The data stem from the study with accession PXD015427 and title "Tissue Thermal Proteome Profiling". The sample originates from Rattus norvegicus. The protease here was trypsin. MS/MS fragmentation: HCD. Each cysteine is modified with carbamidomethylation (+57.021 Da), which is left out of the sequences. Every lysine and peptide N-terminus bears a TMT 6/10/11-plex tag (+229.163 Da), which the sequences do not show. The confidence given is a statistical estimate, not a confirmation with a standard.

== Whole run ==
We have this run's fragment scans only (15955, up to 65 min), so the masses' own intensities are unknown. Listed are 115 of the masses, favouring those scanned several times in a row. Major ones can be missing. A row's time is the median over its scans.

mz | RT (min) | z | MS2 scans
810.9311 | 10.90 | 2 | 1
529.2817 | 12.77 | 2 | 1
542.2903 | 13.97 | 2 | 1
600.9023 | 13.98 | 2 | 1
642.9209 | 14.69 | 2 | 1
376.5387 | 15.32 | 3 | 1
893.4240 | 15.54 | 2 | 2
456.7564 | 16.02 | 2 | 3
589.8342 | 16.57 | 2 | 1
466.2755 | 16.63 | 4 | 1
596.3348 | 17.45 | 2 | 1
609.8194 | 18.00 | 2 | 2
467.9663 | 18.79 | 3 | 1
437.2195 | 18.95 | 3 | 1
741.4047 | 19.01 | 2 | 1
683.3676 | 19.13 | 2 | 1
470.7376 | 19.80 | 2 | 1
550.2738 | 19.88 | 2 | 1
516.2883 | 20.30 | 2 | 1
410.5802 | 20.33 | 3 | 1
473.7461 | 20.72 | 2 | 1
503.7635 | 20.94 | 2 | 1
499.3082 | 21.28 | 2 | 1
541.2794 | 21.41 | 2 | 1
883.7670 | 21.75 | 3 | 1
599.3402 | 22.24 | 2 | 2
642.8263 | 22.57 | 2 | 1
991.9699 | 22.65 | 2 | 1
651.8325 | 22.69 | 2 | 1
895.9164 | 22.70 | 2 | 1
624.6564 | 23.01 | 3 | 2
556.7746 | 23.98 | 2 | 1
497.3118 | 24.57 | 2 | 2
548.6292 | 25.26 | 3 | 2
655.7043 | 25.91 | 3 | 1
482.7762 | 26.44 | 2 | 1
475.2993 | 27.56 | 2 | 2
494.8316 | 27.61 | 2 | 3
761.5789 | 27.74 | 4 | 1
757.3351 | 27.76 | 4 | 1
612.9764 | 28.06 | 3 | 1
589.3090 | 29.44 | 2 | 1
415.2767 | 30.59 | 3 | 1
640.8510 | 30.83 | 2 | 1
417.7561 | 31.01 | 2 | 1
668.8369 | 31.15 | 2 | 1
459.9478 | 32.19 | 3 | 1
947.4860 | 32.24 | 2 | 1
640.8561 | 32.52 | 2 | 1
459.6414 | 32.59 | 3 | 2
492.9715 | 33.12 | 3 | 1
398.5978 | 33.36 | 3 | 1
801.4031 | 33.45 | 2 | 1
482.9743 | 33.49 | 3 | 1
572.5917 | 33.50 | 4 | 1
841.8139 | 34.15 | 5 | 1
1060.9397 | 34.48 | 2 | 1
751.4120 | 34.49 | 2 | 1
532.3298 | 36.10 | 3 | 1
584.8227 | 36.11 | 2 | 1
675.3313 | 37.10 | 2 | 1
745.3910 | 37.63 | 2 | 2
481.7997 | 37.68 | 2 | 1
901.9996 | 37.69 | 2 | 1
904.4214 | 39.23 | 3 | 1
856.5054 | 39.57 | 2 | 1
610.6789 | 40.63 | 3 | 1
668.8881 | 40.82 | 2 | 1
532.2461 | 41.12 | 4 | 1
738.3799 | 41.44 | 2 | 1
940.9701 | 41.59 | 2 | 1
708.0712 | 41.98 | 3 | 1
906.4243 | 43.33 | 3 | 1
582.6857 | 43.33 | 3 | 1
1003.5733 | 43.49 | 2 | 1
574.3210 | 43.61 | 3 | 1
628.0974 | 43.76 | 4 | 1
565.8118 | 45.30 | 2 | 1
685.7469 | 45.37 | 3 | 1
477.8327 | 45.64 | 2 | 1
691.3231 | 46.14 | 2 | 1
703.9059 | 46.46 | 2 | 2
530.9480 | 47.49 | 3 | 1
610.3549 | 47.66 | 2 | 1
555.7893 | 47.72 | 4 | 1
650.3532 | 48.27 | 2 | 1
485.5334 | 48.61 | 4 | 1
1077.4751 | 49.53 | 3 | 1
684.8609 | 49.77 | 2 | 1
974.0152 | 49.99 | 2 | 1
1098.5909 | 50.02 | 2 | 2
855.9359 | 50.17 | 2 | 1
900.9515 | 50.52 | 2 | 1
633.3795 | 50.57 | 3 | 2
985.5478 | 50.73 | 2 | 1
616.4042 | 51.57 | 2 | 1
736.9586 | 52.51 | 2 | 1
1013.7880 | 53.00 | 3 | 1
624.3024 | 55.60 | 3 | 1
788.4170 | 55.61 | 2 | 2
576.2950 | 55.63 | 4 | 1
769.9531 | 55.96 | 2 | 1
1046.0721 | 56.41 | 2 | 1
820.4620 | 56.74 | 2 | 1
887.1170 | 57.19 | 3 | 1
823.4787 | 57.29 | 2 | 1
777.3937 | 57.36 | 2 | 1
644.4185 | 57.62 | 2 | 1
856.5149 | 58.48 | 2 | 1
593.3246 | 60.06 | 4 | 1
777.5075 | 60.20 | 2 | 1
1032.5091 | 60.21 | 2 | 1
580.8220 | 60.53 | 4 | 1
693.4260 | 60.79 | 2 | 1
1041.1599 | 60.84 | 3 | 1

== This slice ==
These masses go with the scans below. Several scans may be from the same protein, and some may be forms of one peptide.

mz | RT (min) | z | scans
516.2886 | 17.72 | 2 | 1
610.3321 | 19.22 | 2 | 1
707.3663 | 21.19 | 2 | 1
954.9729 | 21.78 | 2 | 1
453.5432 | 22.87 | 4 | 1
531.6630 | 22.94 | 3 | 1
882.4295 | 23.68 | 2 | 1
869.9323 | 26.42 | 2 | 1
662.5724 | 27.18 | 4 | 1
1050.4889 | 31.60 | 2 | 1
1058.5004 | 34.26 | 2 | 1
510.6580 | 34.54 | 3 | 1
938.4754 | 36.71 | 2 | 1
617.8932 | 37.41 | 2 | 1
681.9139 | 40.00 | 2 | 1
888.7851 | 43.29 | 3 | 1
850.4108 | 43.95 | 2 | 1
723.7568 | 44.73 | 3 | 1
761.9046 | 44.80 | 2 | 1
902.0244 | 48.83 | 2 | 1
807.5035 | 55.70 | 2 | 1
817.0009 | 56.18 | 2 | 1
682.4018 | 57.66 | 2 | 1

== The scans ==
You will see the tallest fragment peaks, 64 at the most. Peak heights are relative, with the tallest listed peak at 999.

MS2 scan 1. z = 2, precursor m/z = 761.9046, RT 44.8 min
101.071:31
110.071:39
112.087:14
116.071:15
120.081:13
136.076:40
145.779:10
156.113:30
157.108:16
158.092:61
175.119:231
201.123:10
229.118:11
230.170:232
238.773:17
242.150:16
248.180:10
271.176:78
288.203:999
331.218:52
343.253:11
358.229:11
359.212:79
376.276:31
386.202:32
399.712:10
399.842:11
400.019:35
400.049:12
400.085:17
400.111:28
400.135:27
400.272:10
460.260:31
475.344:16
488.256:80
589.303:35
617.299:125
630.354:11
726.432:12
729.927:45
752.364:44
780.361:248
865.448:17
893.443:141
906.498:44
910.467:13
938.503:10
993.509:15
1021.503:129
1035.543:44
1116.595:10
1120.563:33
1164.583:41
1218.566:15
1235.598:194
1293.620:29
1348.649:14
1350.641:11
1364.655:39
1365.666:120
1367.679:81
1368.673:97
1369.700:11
Peak annotations: y1+ 175.119, y2+ 288.203, y5+ 630.354, y7+ 906.498, y8+ 1035.543, y9+ 1164.583, b1+ 359.212, b2+ 488.256, b3+ 617.299, b4+ 780.361, b5+ 893.443, b6+ 1021.503, b7+ 1120.563, b8+ 1235.598, y1-H2O+ 157.108, y1-NH3+ 158.092, y2-NH3+ 271.176, y3-NH3+ 386.202, b8-NH3+ 1218.566, a1+ 331.218, a2+ 460.260, a3+ 589.303, a4+ 752.364, a5+ 865.448, a6+ 993.509, internal DL-CO 201.123, internal DL 229.118, internal LQ 242.150, Q immonium 101.071, R-NH3 immonium 112.087, Y immonium 136.076, tag ion 230.170
First choice: EEEYLQVDLR
Probability: 0.99
Protein: Epithelial discoidin domain-containing receptor 1 (Ddr1, Q63474)

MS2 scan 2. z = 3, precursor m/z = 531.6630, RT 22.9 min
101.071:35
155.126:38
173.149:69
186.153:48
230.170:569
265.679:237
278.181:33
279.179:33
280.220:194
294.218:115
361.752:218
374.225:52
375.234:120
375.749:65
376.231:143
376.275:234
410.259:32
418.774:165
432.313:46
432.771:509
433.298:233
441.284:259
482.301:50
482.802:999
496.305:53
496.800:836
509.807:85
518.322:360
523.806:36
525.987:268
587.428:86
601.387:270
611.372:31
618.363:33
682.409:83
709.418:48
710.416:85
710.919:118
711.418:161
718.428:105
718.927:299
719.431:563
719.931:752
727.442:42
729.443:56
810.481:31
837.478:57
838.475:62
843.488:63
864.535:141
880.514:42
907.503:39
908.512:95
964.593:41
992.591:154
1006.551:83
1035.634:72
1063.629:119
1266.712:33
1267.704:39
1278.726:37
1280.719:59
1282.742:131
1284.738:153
Peak annotations: y1+ 376.275, y2+ 433.298, y3++ 265.679, y4+ 601.387, y5+ 729.443, y6+ 843.488, y7+ 1006.551, b1+ 587.428, b1++ 294.218, b2++ 375.749, b3+ 864.535, b3++ 432.771, b4+ 992.591, b4++ 496.800, b5+ 1063.629, b5-NH3++ 523.806, a4+ 964.593, a5+ 1035.634, precursor-NH3+++ 525.987, Q immonium 101.071, tag ion 230.170
First choice: KYNQAPGK
Probability: 0.99
Protein: Guanylate-binding protein 2 (Gbp2, Q63663)

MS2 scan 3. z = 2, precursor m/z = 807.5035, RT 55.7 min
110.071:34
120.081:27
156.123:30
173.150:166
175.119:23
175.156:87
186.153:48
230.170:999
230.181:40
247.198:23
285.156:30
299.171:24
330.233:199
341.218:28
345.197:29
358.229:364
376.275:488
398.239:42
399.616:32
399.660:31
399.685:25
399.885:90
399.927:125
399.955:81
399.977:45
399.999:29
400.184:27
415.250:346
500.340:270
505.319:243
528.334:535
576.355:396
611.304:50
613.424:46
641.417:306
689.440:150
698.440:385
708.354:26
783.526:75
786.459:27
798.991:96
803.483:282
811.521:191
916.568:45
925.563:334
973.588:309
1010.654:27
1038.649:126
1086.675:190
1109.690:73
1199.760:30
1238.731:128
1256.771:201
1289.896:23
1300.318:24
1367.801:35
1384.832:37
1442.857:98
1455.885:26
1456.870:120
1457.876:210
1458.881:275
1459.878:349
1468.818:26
Peak annotations: y1+ 376.275, y2+ 505.319, y3+ 576.355, y4+ 689.440, y5+ 803.483, y6+ 916.568, y7+ 973.588, y8+ 1086.675, y9+ 1199.760, y10+ 1256.771, b1+ 358.229, b2+ 415.250, b3+ 528.334, b4+ 641.417, b5+ 698.440, b6+ 811.521, b7+ 925.563, b8+ 1038.649, b9+ 1109.690, b10+ 1238.731, y5-NH3+ 786.459, a1+ 330.233, a3+ 500.340, a4+ 613.424, a6+ 783.526, a8+ 1010.654, precursor-NH3++ 798.991, internal GIN 285.156, internal NIA 299.171, internal INI 341.218, internal LGIN 398.239, tag ion 230.170
First choice: QGLLGINIAEK
Probability: 0.99
Protein: Long-chain specific acyl-CoA dehydrogenase, mitochondrial (Acadl, P15650)

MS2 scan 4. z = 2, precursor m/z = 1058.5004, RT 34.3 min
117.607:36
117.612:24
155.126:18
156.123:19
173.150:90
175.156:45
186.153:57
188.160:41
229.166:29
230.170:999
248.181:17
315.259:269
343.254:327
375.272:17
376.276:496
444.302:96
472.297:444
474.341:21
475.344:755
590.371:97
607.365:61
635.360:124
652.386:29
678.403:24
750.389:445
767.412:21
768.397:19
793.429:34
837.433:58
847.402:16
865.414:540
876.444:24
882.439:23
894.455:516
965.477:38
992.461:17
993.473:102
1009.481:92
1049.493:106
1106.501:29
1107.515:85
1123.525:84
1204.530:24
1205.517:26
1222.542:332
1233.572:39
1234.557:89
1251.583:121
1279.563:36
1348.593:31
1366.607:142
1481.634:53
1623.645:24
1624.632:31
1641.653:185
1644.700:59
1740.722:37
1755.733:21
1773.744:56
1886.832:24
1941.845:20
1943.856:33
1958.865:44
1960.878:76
Peak annotations: y1+ 376.276, y2+ 475.344, y3+ 590.371, y5+ 837.433, y6+ 894.455, y7+ 1009.481, y8+ 1123.525, y9+ 1251.583, y11+ 1481.634, y12+ 1644.700, y13+ 1773.744, b1+ 343.254, b2+ 472.297, b3+ 635.360, b4+ 750.389, b5+ 865.414, b6+ 993.473, b7+ 1107.515, b8+ 1222.542, b9+ 1279.563, b10+ 1366.607, b12+ 1641.653, b13+ 1740.722, y6-H2O+ 876.444, y7-NH3+ 992.461, y8-NH3+ 1106.501, y9-H2O+ 1233.572, y9-NH3+ 1234.557, y13-H2O+ 1755.733, b5-H2O+ 847.402, b8-H2O+ 1204.530, b8-NH3+ 1205.517, b10-H2O+ 1348.593, b12-H2O+ 1623.645, b12-NH3+ 1624.632, a1+ 315.259, a2+ 444.302, a3+ 607.365, a6+ 965.477, precursor-H2O++ 1049.493, tag ion 230.170
First choice: IEYDDQNDGSCDVK
Probability: 0.99
Protein: Filamin B (Flnb, A0A0G2JXT8)

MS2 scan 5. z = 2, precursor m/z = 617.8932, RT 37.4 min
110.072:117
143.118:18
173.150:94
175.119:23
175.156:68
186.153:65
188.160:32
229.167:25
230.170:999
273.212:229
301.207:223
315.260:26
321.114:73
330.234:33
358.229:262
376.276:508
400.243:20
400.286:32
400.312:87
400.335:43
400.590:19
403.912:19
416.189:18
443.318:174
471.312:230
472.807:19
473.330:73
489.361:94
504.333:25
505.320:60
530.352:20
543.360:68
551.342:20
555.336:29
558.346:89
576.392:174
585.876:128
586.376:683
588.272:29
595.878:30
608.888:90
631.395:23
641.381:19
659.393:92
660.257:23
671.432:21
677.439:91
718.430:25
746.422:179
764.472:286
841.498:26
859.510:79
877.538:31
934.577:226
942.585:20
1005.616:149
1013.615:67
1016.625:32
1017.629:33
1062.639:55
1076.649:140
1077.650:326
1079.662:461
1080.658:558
Peak annotations: y1+ 376.276, y2+ 489.361, y3+ 576.392, y4+ 677.439, y5+ 764.472, y7+ 934.577, b1+ 301.207, b2+ 358.229, b3+ 471.312, b4+ 558.346, b5+ 659.393, b6+ 746.422, b7+ 859.510, b5-H2O+ 641.381, b7-H2O+ 841.498, a1+ 273.212, a2+ 330.234, a3+ 443.318, a4+ 530.352, a5+ 631.395, a6+ 718.430, precursor-H2O++ 608.888, tag ion 230.170
First choice: AGISTSLK
Probability: 0.99
Protein: Macrophage scavenger receptor 1 (Msr1, D3ZDS2)

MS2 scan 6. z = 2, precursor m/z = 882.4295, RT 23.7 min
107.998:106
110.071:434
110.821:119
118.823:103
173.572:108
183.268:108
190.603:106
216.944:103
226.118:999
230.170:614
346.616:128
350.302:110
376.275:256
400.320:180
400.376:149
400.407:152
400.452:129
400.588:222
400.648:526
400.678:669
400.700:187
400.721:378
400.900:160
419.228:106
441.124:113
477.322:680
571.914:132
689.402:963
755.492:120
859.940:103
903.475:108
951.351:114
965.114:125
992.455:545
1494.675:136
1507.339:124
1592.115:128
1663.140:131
Peak annotations: nothing assigned
First choice: unknown

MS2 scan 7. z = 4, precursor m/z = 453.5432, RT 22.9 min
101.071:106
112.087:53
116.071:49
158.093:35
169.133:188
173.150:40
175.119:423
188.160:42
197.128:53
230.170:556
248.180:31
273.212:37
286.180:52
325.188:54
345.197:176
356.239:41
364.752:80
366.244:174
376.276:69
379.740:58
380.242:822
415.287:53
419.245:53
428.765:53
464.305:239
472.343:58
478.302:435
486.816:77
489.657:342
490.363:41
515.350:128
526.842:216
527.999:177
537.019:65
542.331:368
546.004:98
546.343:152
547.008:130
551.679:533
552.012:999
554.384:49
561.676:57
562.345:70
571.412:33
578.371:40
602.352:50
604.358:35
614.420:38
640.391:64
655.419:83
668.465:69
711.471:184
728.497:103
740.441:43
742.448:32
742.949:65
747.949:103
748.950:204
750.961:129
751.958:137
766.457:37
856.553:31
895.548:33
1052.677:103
Peak annotations: y1+ 175.119, y4+ 728.497, y4++ 364.752, y5+ 856.553, y7+ 1052.677, y7++ 526.842, y9+++ 489.657, b1+ 345.197, b3++ 380.242, b4++ 428.765, b5++ 478.302, b6++ 542.331, b8++ 640.391, y1-NH3+ 158.093, y2-NH3+ 515.350, y3-NH3+ 614.420, y4-NH3+ 711.471, y4-NH3++ 356.239, b3-NH3+ 742.448, internal PV-CO 169.133, internal PV 197.128, internal PVQ 325.188, internal GK 415.287, internal KPV 554.384, Q immonium 101.071, R-NH3 immonium 112.087, tag ion 230.170
First choice: DGKPVQPVKR
Probability: 0.99
Protein: Zinc finger matrin-type protein 2 (Zmat2, A6J341)

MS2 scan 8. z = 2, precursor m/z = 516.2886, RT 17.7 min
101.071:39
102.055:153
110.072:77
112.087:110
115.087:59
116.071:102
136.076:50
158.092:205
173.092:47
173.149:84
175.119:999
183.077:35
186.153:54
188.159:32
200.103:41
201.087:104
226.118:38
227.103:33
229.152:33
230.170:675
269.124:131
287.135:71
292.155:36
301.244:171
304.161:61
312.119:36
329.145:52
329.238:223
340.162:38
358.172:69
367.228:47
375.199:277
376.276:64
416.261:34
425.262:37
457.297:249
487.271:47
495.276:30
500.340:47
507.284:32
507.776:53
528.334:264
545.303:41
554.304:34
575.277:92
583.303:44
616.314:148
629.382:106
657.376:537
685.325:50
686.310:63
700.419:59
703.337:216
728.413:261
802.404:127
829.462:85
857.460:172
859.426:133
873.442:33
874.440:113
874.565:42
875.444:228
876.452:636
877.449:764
Peak annotations: y1+ 175.119, y2+ 304.161, y3+ 375.199, y5+ 575.277, y6+ 703.337, b1+ 329.238, b2+ 457.297, b3+ 528.334, b4+ 657.376, b5+ 728.413, b6+ 857.460, y1-NH3+ 158.092, y2-NH3+ 287.135, y3-NH3+ 358.172, y6-H2O+ 685.325, y6-NH3+ 686.310, a1+ 301.244, a3+ 500.340, a4+ 629.382, a5+ 700.419, a6+ 829.462, precursor-H2O++ 507.284, precursor-NH3++ 507.776, internal AE-CO 173.092, internal AE-H2O 183.077, internal QA 200.103, internal AE 201.087, internal QAE 329.145, Q immonium 101.071, E immonium 102.055, R-NH3 immonium 112.087, tag ion 230.170
First choice: VQAEAER
Probability: 0.99
Protein: Beclin-1 (Becn1, Q91XJ1)

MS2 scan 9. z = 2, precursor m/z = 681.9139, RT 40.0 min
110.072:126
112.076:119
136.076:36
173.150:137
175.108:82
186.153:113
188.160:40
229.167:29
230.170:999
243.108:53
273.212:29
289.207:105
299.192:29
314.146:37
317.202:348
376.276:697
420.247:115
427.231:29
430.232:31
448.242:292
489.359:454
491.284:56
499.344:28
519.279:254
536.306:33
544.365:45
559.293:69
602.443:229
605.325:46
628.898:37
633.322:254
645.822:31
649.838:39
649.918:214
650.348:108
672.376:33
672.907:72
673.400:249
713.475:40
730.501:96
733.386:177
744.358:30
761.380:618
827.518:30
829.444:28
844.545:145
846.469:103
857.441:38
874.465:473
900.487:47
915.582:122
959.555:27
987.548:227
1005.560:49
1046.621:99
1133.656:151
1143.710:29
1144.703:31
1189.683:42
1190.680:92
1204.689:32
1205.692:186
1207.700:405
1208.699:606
Peak annotations: y1+ 376.276, y2+ 489.359, y3+ 602.443, y4+ 730.501, y5+ 844.545, y6+ 915.582, y7+ 1046.621, b1+ 317.202, b2+ 448.242, b3+ 519.279, b4+ 633.322, b5+ 761.380, b6+ 874.465, b7+ 987.548, y4-NH3+ 713.475, y5-NH3+ 827.518, b2-H2O+ 430.232, b5-NH3+ 744.358, b6-NH3+ 857.441, a1+ 289.207, a2+ 420.247, a3+ 491.284, a4+ 605.325, a5+ 733.386, a6+ 846.469, a7+ 959.555, precursor-H2O++ 672.907, precursor-NH3++ 673.400, internal NQ 243.108, internal ANQ 314.146, internal ANQI 427.231, tag ion 230.170
First choice: SMANQIIK
Probability: 0.99
Protein: Stabilin 2 (Stab2, F1LZZ6)

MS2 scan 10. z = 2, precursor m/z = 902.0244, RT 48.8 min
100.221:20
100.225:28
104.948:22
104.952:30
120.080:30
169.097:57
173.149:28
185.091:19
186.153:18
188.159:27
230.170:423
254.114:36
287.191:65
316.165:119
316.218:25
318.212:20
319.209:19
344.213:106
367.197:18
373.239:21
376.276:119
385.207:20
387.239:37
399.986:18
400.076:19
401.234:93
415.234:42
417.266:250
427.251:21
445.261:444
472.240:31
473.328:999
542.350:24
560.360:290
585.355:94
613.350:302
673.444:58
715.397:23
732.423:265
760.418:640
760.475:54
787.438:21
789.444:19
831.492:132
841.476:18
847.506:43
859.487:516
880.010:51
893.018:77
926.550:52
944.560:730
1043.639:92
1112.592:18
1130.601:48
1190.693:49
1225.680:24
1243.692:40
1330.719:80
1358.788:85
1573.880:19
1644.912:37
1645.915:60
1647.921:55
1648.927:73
Peak annotations: y1+ 376.276, y2+ 473.328, y3+ 560.360, y4+ 673.444, y5+ 760.475, y6+ 847.506, y7+ 944.560, y8+ 1043.639, y9+ 1190.693, y11+ 1358.788, b1+ 287.191, b2+ 344.213, b3+ 445.261, b5+ 613.350, b6+ 760.418, b7+ 859.487, b10+ 1130.601, b11+ 1243.692, b12+ 1330.719, y3-H2O+ 542.350, y7-H2O+ 926.550, b3-H2O+ 427.251, b7-H2O+ 841.476, b10-H2O+ 1112.592, b11-H2O+ 1225.680, a2+ 316.218, a3+ 417.266, a5+ 585.355, a6+ 732.423, a7+ 831.492, precursor-H2O++ 893.018, internal PA 169.097, internal PS 185.091, internal PAF 316.165, internal PSSL 385.207, internal PAFV 415.234, internal PSSLS 472.240, F immonium 120.080, tag ion 230.170
First choice: GGTPAFVPSSLSPK
Probability: 0.99
Protein: PDZ and LIM domain protein 2 (Pdlim2, Q6AYD6)

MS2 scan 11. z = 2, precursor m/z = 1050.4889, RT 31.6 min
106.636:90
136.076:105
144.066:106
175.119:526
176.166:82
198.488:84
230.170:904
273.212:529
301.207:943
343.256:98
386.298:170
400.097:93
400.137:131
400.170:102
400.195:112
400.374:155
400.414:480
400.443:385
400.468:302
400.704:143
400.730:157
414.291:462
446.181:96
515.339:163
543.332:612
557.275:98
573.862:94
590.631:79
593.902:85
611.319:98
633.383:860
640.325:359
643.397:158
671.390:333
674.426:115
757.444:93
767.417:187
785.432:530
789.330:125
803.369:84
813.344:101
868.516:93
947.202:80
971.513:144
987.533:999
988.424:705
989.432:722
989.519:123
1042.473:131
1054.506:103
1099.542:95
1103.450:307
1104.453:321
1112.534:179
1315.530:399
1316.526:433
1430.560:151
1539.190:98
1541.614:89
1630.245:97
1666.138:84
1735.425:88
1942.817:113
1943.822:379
Peak annotations: y1+ 175.119, y5+ 789.330, y7+ 988.424, y8+ 1103.450, y10+ 1315.530, b1+ 301.207, b2+ 414.291, b3+ 543.332, b4+ 671.390, b5+ 785.432, b8+ 1112.534, y3-NH3+ 446.181, b5-H2O+ 767.417, a1+ 273.212, a2+ 386.298, a3+ 515.339, a4+ 643.397, Y immonium 136.076, tag ion 230.170, y7+ M+1 989.432, y8+ M+1 1104.453, y10+ M+1 1316.526
First choice: ALEQNPDDAQYYCQR
Probability: 0.99
Protein: Protein SGT1 homolog (Sugt1, B0BN85)

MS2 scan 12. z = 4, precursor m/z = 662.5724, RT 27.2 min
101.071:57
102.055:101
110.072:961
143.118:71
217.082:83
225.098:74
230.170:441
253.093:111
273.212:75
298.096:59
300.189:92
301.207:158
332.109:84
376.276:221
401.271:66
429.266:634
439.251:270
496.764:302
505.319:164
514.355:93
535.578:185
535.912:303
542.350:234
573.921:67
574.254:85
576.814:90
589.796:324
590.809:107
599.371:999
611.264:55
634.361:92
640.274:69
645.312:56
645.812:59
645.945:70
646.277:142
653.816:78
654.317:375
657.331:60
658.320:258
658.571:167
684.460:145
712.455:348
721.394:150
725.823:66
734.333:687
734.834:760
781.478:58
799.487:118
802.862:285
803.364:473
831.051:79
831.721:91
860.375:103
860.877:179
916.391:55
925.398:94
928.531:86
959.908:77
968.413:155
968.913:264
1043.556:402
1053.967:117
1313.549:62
Peak annotations: y1+ 376.276, y2+ 505.319, y3+ 634.361, y4+ 721.394, y5++ 439.251, y6++ 496.764, y8++ 589.796, y9++ 654.317, y10++ 734.333, y11++ 802.862, y11+++ 535.578, y12++ 860.375, y12+++ 573.921, y14++ 968.413, y14+++ 645.945, b1+ 301.207, b2+ 429.266, b3+ 542.350, b4+ 599.371, b5+ 712.455, b6+ 799.487, b7+ 928.531, b8+ 1043.556, b9++ 590.809, y9-H2O++ 645.312, y10-NH3++ 725.823, y13-NH3++ 916.391, y14-NH3++ 959.908, b6-H2O+ 781.478, a1+ 273.212, a2+ 401.271, a3+ 514.355, a5+ 684.460, precursor-NH3++++ 658.320, internal SE 217.082, internal DH-CO 225.098, internal DH 253.093, internal HC 298.096, internal SED 332.109, Q immonium 101.071, E immonium 102.055, H immonium 110.072, tag ion 230.170, y11+++ M+1 535.912, y12+++ M+1 574.254, y9-H2O++ M+1 645.812, y14+++ M+1 646.277, precursor-NH3++++ M+1 658.571, y10++ M+1 734.834, y11++ M+1 803.364, y12++ M+1 860.877, y14++ M+1 968.913
First choice: AQLGISEDHCEGEDRSEEK
Probability: 0.99
Protein: Cytospin-A (Specc1l, Q2KN99)

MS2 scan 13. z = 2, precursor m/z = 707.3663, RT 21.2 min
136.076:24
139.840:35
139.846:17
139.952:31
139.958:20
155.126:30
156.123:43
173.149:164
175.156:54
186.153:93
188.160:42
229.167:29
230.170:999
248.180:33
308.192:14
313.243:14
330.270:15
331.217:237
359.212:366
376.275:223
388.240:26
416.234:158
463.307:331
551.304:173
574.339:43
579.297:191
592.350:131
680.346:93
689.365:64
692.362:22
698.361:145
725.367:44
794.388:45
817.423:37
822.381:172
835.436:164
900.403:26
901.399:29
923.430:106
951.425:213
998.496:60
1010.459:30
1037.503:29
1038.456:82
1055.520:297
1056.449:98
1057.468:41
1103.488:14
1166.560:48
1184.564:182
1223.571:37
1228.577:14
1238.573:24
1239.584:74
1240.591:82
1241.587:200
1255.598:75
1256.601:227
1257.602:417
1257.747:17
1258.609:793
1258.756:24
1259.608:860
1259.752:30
Peak annotations: y1+ 376.275, y2+ 463.307, y3+ 592.350, y5+ 835.436, y6+ 998.496, y7+ 1055.520, b1+ 359.212, b2+ 416.234, b3+ 579.297, b5+ 822.381, b6+ 951.425, b7+ 1038.456, y3-H2O+ 574.339, y4-NH3+ 689.365, y5-H2O+ 817.423, y7-H2O+ 1037.503, a1+ 331.217, a2+ 388.240, a3+ 551.304, a5+ 794.388, a6+ 923.430, a7+ 1010.459, precursor-H2O++ 698.361, Y immonium 136.076, tag ion 230.170
First choice: EGYENESK
Probability: 0.99
Protein: Guanylate-binding protein 2 (Gbp2, Q63663)

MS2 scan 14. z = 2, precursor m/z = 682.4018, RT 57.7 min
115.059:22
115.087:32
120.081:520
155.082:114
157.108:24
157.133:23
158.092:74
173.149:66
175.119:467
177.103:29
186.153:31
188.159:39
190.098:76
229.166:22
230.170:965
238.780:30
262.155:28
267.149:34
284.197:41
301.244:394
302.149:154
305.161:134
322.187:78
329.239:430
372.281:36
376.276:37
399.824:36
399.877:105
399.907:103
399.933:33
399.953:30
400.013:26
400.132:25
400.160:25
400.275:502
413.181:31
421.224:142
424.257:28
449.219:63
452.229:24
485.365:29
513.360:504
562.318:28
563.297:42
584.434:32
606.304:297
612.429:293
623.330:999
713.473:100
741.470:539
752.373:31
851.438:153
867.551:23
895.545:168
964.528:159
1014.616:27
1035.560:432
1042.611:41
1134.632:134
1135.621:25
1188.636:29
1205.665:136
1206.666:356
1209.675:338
Peak annotations: y1+ 175.119, y2+ 322.187, y5+ 623.330, y6+ 752.373, y7+ 851.438, y8+ 964.528, y9+ 1035.560, b1+ 329.239, b2+ 400.275, b3+ 513.360, b4+ 612.429, b5+ 741.470, b7+ 895.545, b8+ 1042.611, y1-H2O+ 157.108, y1-NH3+ 158.092, y2-NH3+ 305.161, y3-NH3+ 452.229, y5-NH3+ 606.304, a1+ 301.244, a2+ 372.281, a3+ 485.365, a4+ 584.434, a5+ 713.473, a7+ 867.551, a8+ 1014.616, internal PG 155.082, internal AIV 284.197, internal PGF 302.149, internal PGFF 449.219, F immonium 120.081, tag ion 230.170
First choice: VAIVEPGFFR
Probability: 0.99
Protein: Retinol dehydrogenase 16 (Rdh16, P50170)

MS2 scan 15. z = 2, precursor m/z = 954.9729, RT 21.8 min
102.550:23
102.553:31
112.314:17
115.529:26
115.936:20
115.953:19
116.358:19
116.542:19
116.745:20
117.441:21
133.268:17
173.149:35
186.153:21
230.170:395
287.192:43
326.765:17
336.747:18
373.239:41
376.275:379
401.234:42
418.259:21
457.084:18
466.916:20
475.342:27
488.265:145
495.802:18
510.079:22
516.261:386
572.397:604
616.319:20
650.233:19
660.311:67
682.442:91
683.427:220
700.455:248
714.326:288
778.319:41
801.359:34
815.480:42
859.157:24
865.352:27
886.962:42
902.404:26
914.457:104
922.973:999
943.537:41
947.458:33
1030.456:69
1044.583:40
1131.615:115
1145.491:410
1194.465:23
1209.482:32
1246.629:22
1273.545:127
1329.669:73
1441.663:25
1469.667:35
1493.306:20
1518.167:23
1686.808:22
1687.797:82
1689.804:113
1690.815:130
Peak annotations: y1+ 376.275, y2+ 475.342, y3+ 572.397, y4+ 700.455, y5+ 815.480, y6+ 943.537, y7+ 1044.583, y8+ 1131.615, y9+ 1246.629, b1+ 287.192, b2+ 401.234, b3+ 516.261, b5+ 778.319, b6+ 865.352, b9+ 1209.482, y4-H2O+ 682.442, y4-NH3+ 683.427, b5-CH4SO+ 714.326, b6-CH4SO+ 801.359, b7-CH4SO+ 902.404, b8-CH4SO+ 1030.456, b9-CH4SO+ 1145.491, b10-CH4SO+ 1273.545, b12-CH4SO+ 1469.667, a2+ 373.239, a3+ 488.265, precursor-CH4SO++ 922.973, tag ion 230.170
First choice: GNDM[+15.9949]DSTQDQPVK
Probability: 0.99
Protein: Glycylpeptide N-tetradecanoyltransferase 1 (Nmt1, Q8K1Q0)

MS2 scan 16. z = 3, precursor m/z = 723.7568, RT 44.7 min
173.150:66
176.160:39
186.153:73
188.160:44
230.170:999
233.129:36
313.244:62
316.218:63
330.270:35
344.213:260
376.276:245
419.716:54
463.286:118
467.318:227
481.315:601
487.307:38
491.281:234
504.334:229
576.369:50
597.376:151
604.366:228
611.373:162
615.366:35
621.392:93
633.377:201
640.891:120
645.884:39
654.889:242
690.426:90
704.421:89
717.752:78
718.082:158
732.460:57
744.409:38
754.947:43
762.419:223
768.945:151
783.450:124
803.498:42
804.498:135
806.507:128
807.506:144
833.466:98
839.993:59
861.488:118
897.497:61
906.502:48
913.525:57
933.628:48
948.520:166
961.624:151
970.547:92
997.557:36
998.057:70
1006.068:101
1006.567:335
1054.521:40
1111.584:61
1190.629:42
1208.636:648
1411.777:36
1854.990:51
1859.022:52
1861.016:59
Peak annotations: y1+ 376.276, y2+ 504.334, y3+ 633.377, y4+ 762.419, y5+ 861.488, y6+ 948.520, y7+ 1111.584, y8+ 1208.636, y9++ 783.450, y10++ 839.993, y11++ 913.525, b1+ 344.213, b2+ 491.281, b3+ 604.366, b4+ 961.624, b4++ 481.315, b6++ 611.373, b7++ 654.889, b8++ 704.421, b9++ 768.945, b10++ 833.466, b11++ 897.497, y2-NH3+ 487.307, y3-H2O+ 615.366, y4-H2O+ 744.409, y8-H2O+ 1190.629, b7-H2O++ 645.884, a1+ 316.218, a2+ 463.286, a3+ 576.369, a4+ 933.628, precursor-H2O+++ 717.752, precursor-NH3+++ 718.082, tag ion 230.170
First choice: NFLKPYSVEEQK
Probability: 0.99
Protein: Sodium/potassium-transporting ATPase subunit beta-3 (Atp1b3, Q63377)

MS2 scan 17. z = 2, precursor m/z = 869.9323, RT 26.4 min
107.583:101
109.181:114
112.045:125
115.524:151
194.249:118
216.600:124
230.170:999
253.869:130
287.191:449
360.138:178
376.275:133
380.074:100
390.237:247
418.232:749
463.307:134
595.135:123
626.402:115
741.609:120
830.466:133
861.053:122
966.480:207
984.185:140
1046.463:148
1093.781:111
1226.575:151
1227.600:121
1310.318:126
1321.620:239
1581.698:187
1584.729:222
Peak annotations: y1+ 376.275, y2+ 463.307, y10+ 1321.620, b1+ 287.191, b2+ 418.232, b8+ 1046.463, a2+ 390.237, internal ETE 360.138, tag ion 230.170
First choice: GMPEESGETESK
Probability: 0.99
Protein: Supervillin (Svil, A0A8I6GFU3)

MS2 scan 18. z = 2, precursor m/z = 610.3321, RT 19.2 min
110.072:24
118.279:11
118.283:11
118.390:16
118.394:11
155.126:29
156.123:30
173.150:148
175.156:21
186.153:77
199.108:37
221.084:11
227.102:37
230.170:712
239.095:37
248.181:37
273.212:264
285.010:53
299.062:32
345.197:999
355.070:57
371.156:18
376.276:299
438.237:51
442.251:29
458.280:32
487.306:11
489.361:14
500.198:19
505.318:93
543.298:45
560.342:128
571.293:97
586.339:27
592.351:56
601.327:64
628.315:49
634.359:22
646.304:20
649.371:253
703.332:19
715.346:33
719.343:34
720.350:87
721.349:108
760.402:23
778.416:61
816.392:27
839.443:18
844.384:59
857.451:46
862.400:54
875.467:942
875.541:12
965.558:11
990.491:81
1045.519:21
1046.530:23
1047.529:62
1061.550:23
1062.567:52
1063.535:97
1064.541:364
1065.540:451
Peak annotations: y1+ 376.276, y2+ 505.318, y3+ 592.351, y4+ 649.371, y5+ 778.416, y6+ 875.467, y6++ 438.237, b1+ 345.197, b2+ 442.251, b3+ 571.293, b4+ 628.315, b5+ 715.346, b6+ 844.384, y2-H2O+ 487.306, y5-H2O+ 760.402, y6-H2O+ 857.451, a3+ 543.298, a6+ 816.392, precursor-H2O++ 601.327, internal PE-CO 199.108, internal PE 227.102, internal PEGS 371.156, internal PEGSE 500.198, tag ion 230.170
First choice: DPEGSEK
Probability: 0.99
Protein: Peptidylprolyl isomerase domain and WD repeat-containing protein 1 (Ppwd1, A6I5F6)

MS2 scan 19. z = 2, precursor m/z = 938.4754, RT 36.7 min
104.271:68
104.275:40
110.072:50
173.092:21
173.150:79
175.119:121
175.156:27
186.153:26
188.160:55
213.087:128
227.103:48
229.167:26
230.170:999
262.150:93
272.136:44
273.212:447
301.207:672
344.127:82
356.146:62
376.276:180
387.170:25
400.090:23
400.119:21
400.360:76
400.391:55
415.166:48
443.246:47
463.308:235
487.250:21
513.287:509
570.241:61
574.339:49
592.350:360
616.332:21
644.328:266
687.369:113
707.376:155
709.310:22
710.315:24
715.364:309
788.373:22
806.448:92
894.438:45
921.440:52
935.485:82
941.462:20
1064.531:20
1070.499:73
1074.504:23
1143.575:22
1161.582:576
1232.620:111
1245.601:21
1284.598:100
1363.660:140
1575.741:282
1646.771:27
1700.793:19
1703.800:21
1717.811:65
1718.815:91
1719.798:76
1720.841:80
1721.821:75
Peak annotations: y1+ 376.276, y2+ 463.308, y3+ 592.350, y4+ 707.376, y5+ 806.448, y6+ 935.485, y7+ 1064.531, y8+ 1161.582, y9+ 1232.620, y10+ 1363.660, y12+ 1575.741, y12++ 788.373, b1+ 301.207, b3+ 513.287, b4+ 644.328, b5+ 715.364, b7+ 941.462, b8+ 1070.499, b10+ 1284.598, y3-H2O+ 574.339, y8-H2O+ 1143.575, a1+ 273.212, a4+ 616.332, a5+ 687.369, internal PD 213.087, internal PE 227.103, internal PDM 344.127, internal PEE 356.146, internal PDMA 415.166, internal PEEVD 570.241, tag ion 230.170
First choice: APDMAPEEVDESK
Probability: 0.99
Protein: Neurabin-2 (Ppp1r9b, O35274)

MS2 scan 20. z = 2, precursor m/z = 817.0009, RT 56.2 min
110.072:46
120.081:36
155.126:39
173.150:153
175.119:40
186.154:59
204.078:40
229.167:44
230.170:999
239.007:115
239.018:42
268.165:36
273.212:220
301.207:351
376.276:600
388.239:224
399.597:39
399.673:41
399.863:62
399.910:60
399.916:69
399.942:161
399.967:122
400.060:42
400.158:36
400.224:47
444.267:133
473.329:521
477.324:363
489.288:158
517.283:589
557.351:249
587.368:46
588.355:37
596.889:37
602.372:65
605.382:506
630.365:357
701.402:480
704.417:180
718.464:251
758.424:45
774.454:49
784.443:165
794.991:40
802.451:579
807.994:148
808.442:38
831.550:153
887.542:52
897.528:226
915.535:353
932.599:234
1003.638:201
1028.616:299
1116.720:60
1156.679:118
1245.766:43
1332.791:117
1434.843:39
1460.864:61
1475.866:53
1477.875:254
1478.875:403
Peak annotations: y1+ 376.276, y2+ 477.324, y3+ 605.382, y4+ 718.464, y5+ 831.550, y6+ 932.599, y7+ 1003.638, y8+ 1116.720, y9+ 1245.766, y10+ 1332.791, b1+ 301.207, b2+ 388.239, b3+ 517.283, b4+ 630.365, b5+ 701.402, b6+ 802.451, b7+ 915.535, b8+ 1028.616, b9+ 1156.679, y3-H2O+ 587.368, y3-NH3+ 588.355, b6-H2O+ 784.443, b7-H2O+ 897.528, a1+ 273.212, a3+ 489.288, a4+ 602.372, a6+ 774.454, a7+ 887.542, precursor-H2O++ 807.994, tag ion 230.170
First choice: ASELATLIQTK
Probability: 0.99
Protein: Supervillin (Svil, A0A8I6GFU3)

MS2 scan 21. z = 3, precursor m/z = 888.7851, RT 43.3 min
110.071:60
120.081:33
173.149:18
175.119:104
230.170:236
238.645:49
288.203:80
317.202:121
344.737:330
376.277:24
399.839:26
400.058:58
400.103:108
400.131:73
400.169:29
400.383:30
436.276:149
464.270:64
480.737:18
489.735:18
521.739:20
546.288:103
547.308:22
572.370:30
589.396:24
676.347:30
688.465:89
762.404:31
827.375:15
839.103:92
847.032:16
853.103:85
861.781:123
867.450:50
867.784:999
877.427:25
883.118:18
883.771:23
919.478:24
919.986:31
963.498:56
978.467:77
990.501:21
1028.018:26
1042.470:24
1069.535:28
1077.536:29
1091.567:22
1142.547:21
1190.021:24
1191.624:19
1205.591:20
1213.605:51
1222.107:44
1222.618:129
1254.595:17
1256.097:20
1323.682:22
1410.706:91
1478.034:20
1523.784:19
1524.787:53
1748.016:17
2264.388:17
Peak annotations: y1+ 175.119, y3+ 589.396, y4+ 688.465, y4++ 344.737, y8+ 1222.618, y9+ 1323.682, y10+ 1410.706, y11+ 1523.784, y11++ 762.404, y15++ 919.478, b1+ 317.202, b2+ 464.270, b5+ 827.375, b8+ 1042.470, y3-NH3+ 572.370, y7-NH3+ 1091.567, y7-NH3++ 546.288, y8-NH3+ 1205.591, b3-CH4SO+ 547.308, b4-CH4SO+ 676.347, b7-CH4SO+ 877.427, b8-CH4SO+ 978.467, b9-CH4SO+ 1077.536, a2+ 436.276, precursor-CH4SO+++ 867.450, precursor-NH3+++ 883.118, F immonium 120.081, tag ion 230.170, y15++ M+1 919.986
First choice: SFM[+15.9949]ESGGTVLSTNW[+31.9898]SDVGKR
Probability: 0.85
Protein: Protein SGT1 homolog (Sugt1, B0BN85)

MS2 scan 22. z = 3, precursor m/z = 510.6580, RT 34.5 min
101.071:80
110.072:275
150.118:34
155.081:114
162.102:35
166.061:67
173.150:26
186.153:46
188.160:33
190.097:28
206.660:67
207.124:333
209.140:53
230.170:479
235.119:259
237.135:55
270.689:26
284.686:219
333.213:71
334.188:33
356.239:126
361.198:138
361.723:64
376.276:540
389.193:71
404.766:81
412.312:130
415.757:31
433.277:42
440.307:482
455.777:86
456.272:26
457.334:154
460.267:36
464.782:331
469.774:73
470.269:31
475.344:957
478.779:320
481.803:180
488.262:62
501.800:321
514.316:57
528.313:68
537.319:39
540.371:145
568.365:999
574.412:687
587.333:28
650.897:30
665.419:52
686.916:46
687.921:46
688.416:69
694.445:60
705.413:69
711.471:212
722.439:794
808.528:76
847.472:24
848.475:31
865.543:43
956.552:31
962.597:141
Peak annotations: y1+ 376.276, y2+ 475.344, y3+ 574.412, y4+ 711.471, y4++ 356.239, y5+ 808.528, y5++ 404.766, y6+ 865.543, y6++ 433.277, y7+ 962.597, y7++ 481.803, b2+ 440.307, b3+ 568.365, b4+ 665.419, b5+ 722.439, b7+ 956.552, b7++ 478.779, b8++ 528.313, y2-H2O+ 457.334, y4-NH3+ 694.445, y8-NH3++ 537.319, b5-NH3+ 705.413, b7-H2O++ 469.774, b7-NH3++ 470.269, a2+ 412.312, a3+ 540.371, internal PG 155.081, internal PH-CO 207.124, internal HV-CO 209.140, internal PH 235.119, internal HV 237.135, internal PHV 334.188, internal PGPH 389.193, internal PGPHV 488.262, internal PGPHVV 587.333, Q immonium 101.071, H immonium 110.072, tag ion 230.170
First choice: PLQPGPHVVK
Probability: 0.99
Protein: Filamin B (Flnb, A0A0G2JXT8)

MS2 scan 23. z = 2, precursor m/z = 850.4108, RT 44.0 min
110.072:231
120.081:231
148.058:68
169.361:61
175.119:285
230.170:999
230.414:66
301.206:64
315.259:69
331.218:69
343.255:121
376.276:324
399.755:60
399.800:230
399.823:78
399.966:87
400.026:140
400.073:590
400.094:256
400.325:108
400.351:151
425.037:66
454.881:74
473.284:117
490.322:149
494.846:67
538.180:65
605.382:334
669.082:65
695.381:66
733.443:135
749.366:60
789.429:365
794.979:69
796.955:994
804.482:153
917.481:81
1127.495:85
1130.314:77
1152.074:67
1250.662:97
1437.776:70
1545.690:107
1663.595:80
Peak annotations: nothing assigned
First choice: none found

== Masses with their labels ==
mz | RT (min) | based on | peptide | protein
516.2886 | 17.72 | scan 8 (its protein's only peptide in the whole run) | VQAEAER | Becn1 (rests on one peptide)
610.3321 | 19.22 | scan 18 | DPEGSEK | Ppwd1
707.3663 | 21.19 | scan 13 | EGYENESK | Gbp2
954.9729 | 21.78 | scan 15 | GNDM[+15.9949]DSTQDQPVK | Nmt1
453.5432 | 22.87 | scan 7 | DGKPVQPVKR | Zmat2
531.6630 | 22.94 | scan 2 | KYNQAPGK | Gbp2
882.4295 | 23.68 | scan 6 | not assigned | -
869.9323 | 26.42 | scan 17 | GMPEESGETESK | Svil
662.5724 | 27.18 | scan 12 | AQLGISEDHCEGEDRSEEK | Specc1l
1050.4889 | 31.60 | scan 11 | ALEQNPDDAQYYCQR | Sugt1
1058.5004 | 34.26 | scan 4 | IEYDDQNDGSCDVK | Flnb
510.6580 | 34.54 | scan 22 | PLQPGPHVVK | Flnb
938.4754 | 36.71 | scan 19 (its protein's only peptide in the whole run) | APDMAPEEVDESK | Ppp1r9b (rests on one peptide)
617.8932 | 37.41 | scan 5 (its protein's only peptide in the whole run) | AGISTSLK | Msr1 (rests on one peptide)
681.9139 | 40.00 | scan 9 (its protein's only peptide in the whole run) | SMANQIIK | Stab2 (rests on one peptide)
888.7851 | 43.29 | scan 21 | SFM[+15.9949]ESGGTVLSTNW[+31.9898]SDVGKR | Sugt1
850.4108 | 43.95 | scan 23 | not assigned | -
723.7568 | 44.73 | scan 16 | NFLKPYSVEEQK | Atp1b3
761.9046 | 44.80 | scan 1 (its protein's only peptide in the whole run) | EEEYLQVDLR | Ddr1 (rests on one peptide)
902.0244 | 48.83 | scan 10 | GGTPAFVPSSLSPK | Pdlim2
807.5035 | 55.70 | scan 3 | QGLLGINIAEK | Acadl
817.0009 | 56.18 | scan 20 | ASELATLIQTK | Svil
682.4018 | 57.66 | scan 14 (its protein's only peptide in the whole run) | VAIVEPGFFR | Rdh16 (rests on one peptide)

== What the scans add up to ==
- Scans 2 and 13: 2 peptides of Guanylate-binding protein 2 (Gbp2, Q63663). These scans cover residues 444-451 and 561-568 of its 589 residues.
- Scans 4 and 22: 2 peptides of Filamin B (Flnb, A0A0G2JXT8). These scans cover residues 420-429 and 594-607 of its 2602 residues.
- Scans 11 and 21: 2 peptides of Protein SGT1 homolog (Sugt1, B0BN85). These scans cover residues 37-51 and 302-321 of its 336 residues.
- Scans 17 and 20: 2 peptides of Supervillin (Svil, A0A8I6GFU3). These scans cover residues 981-992 and 1534-1544 of its 2252 residues.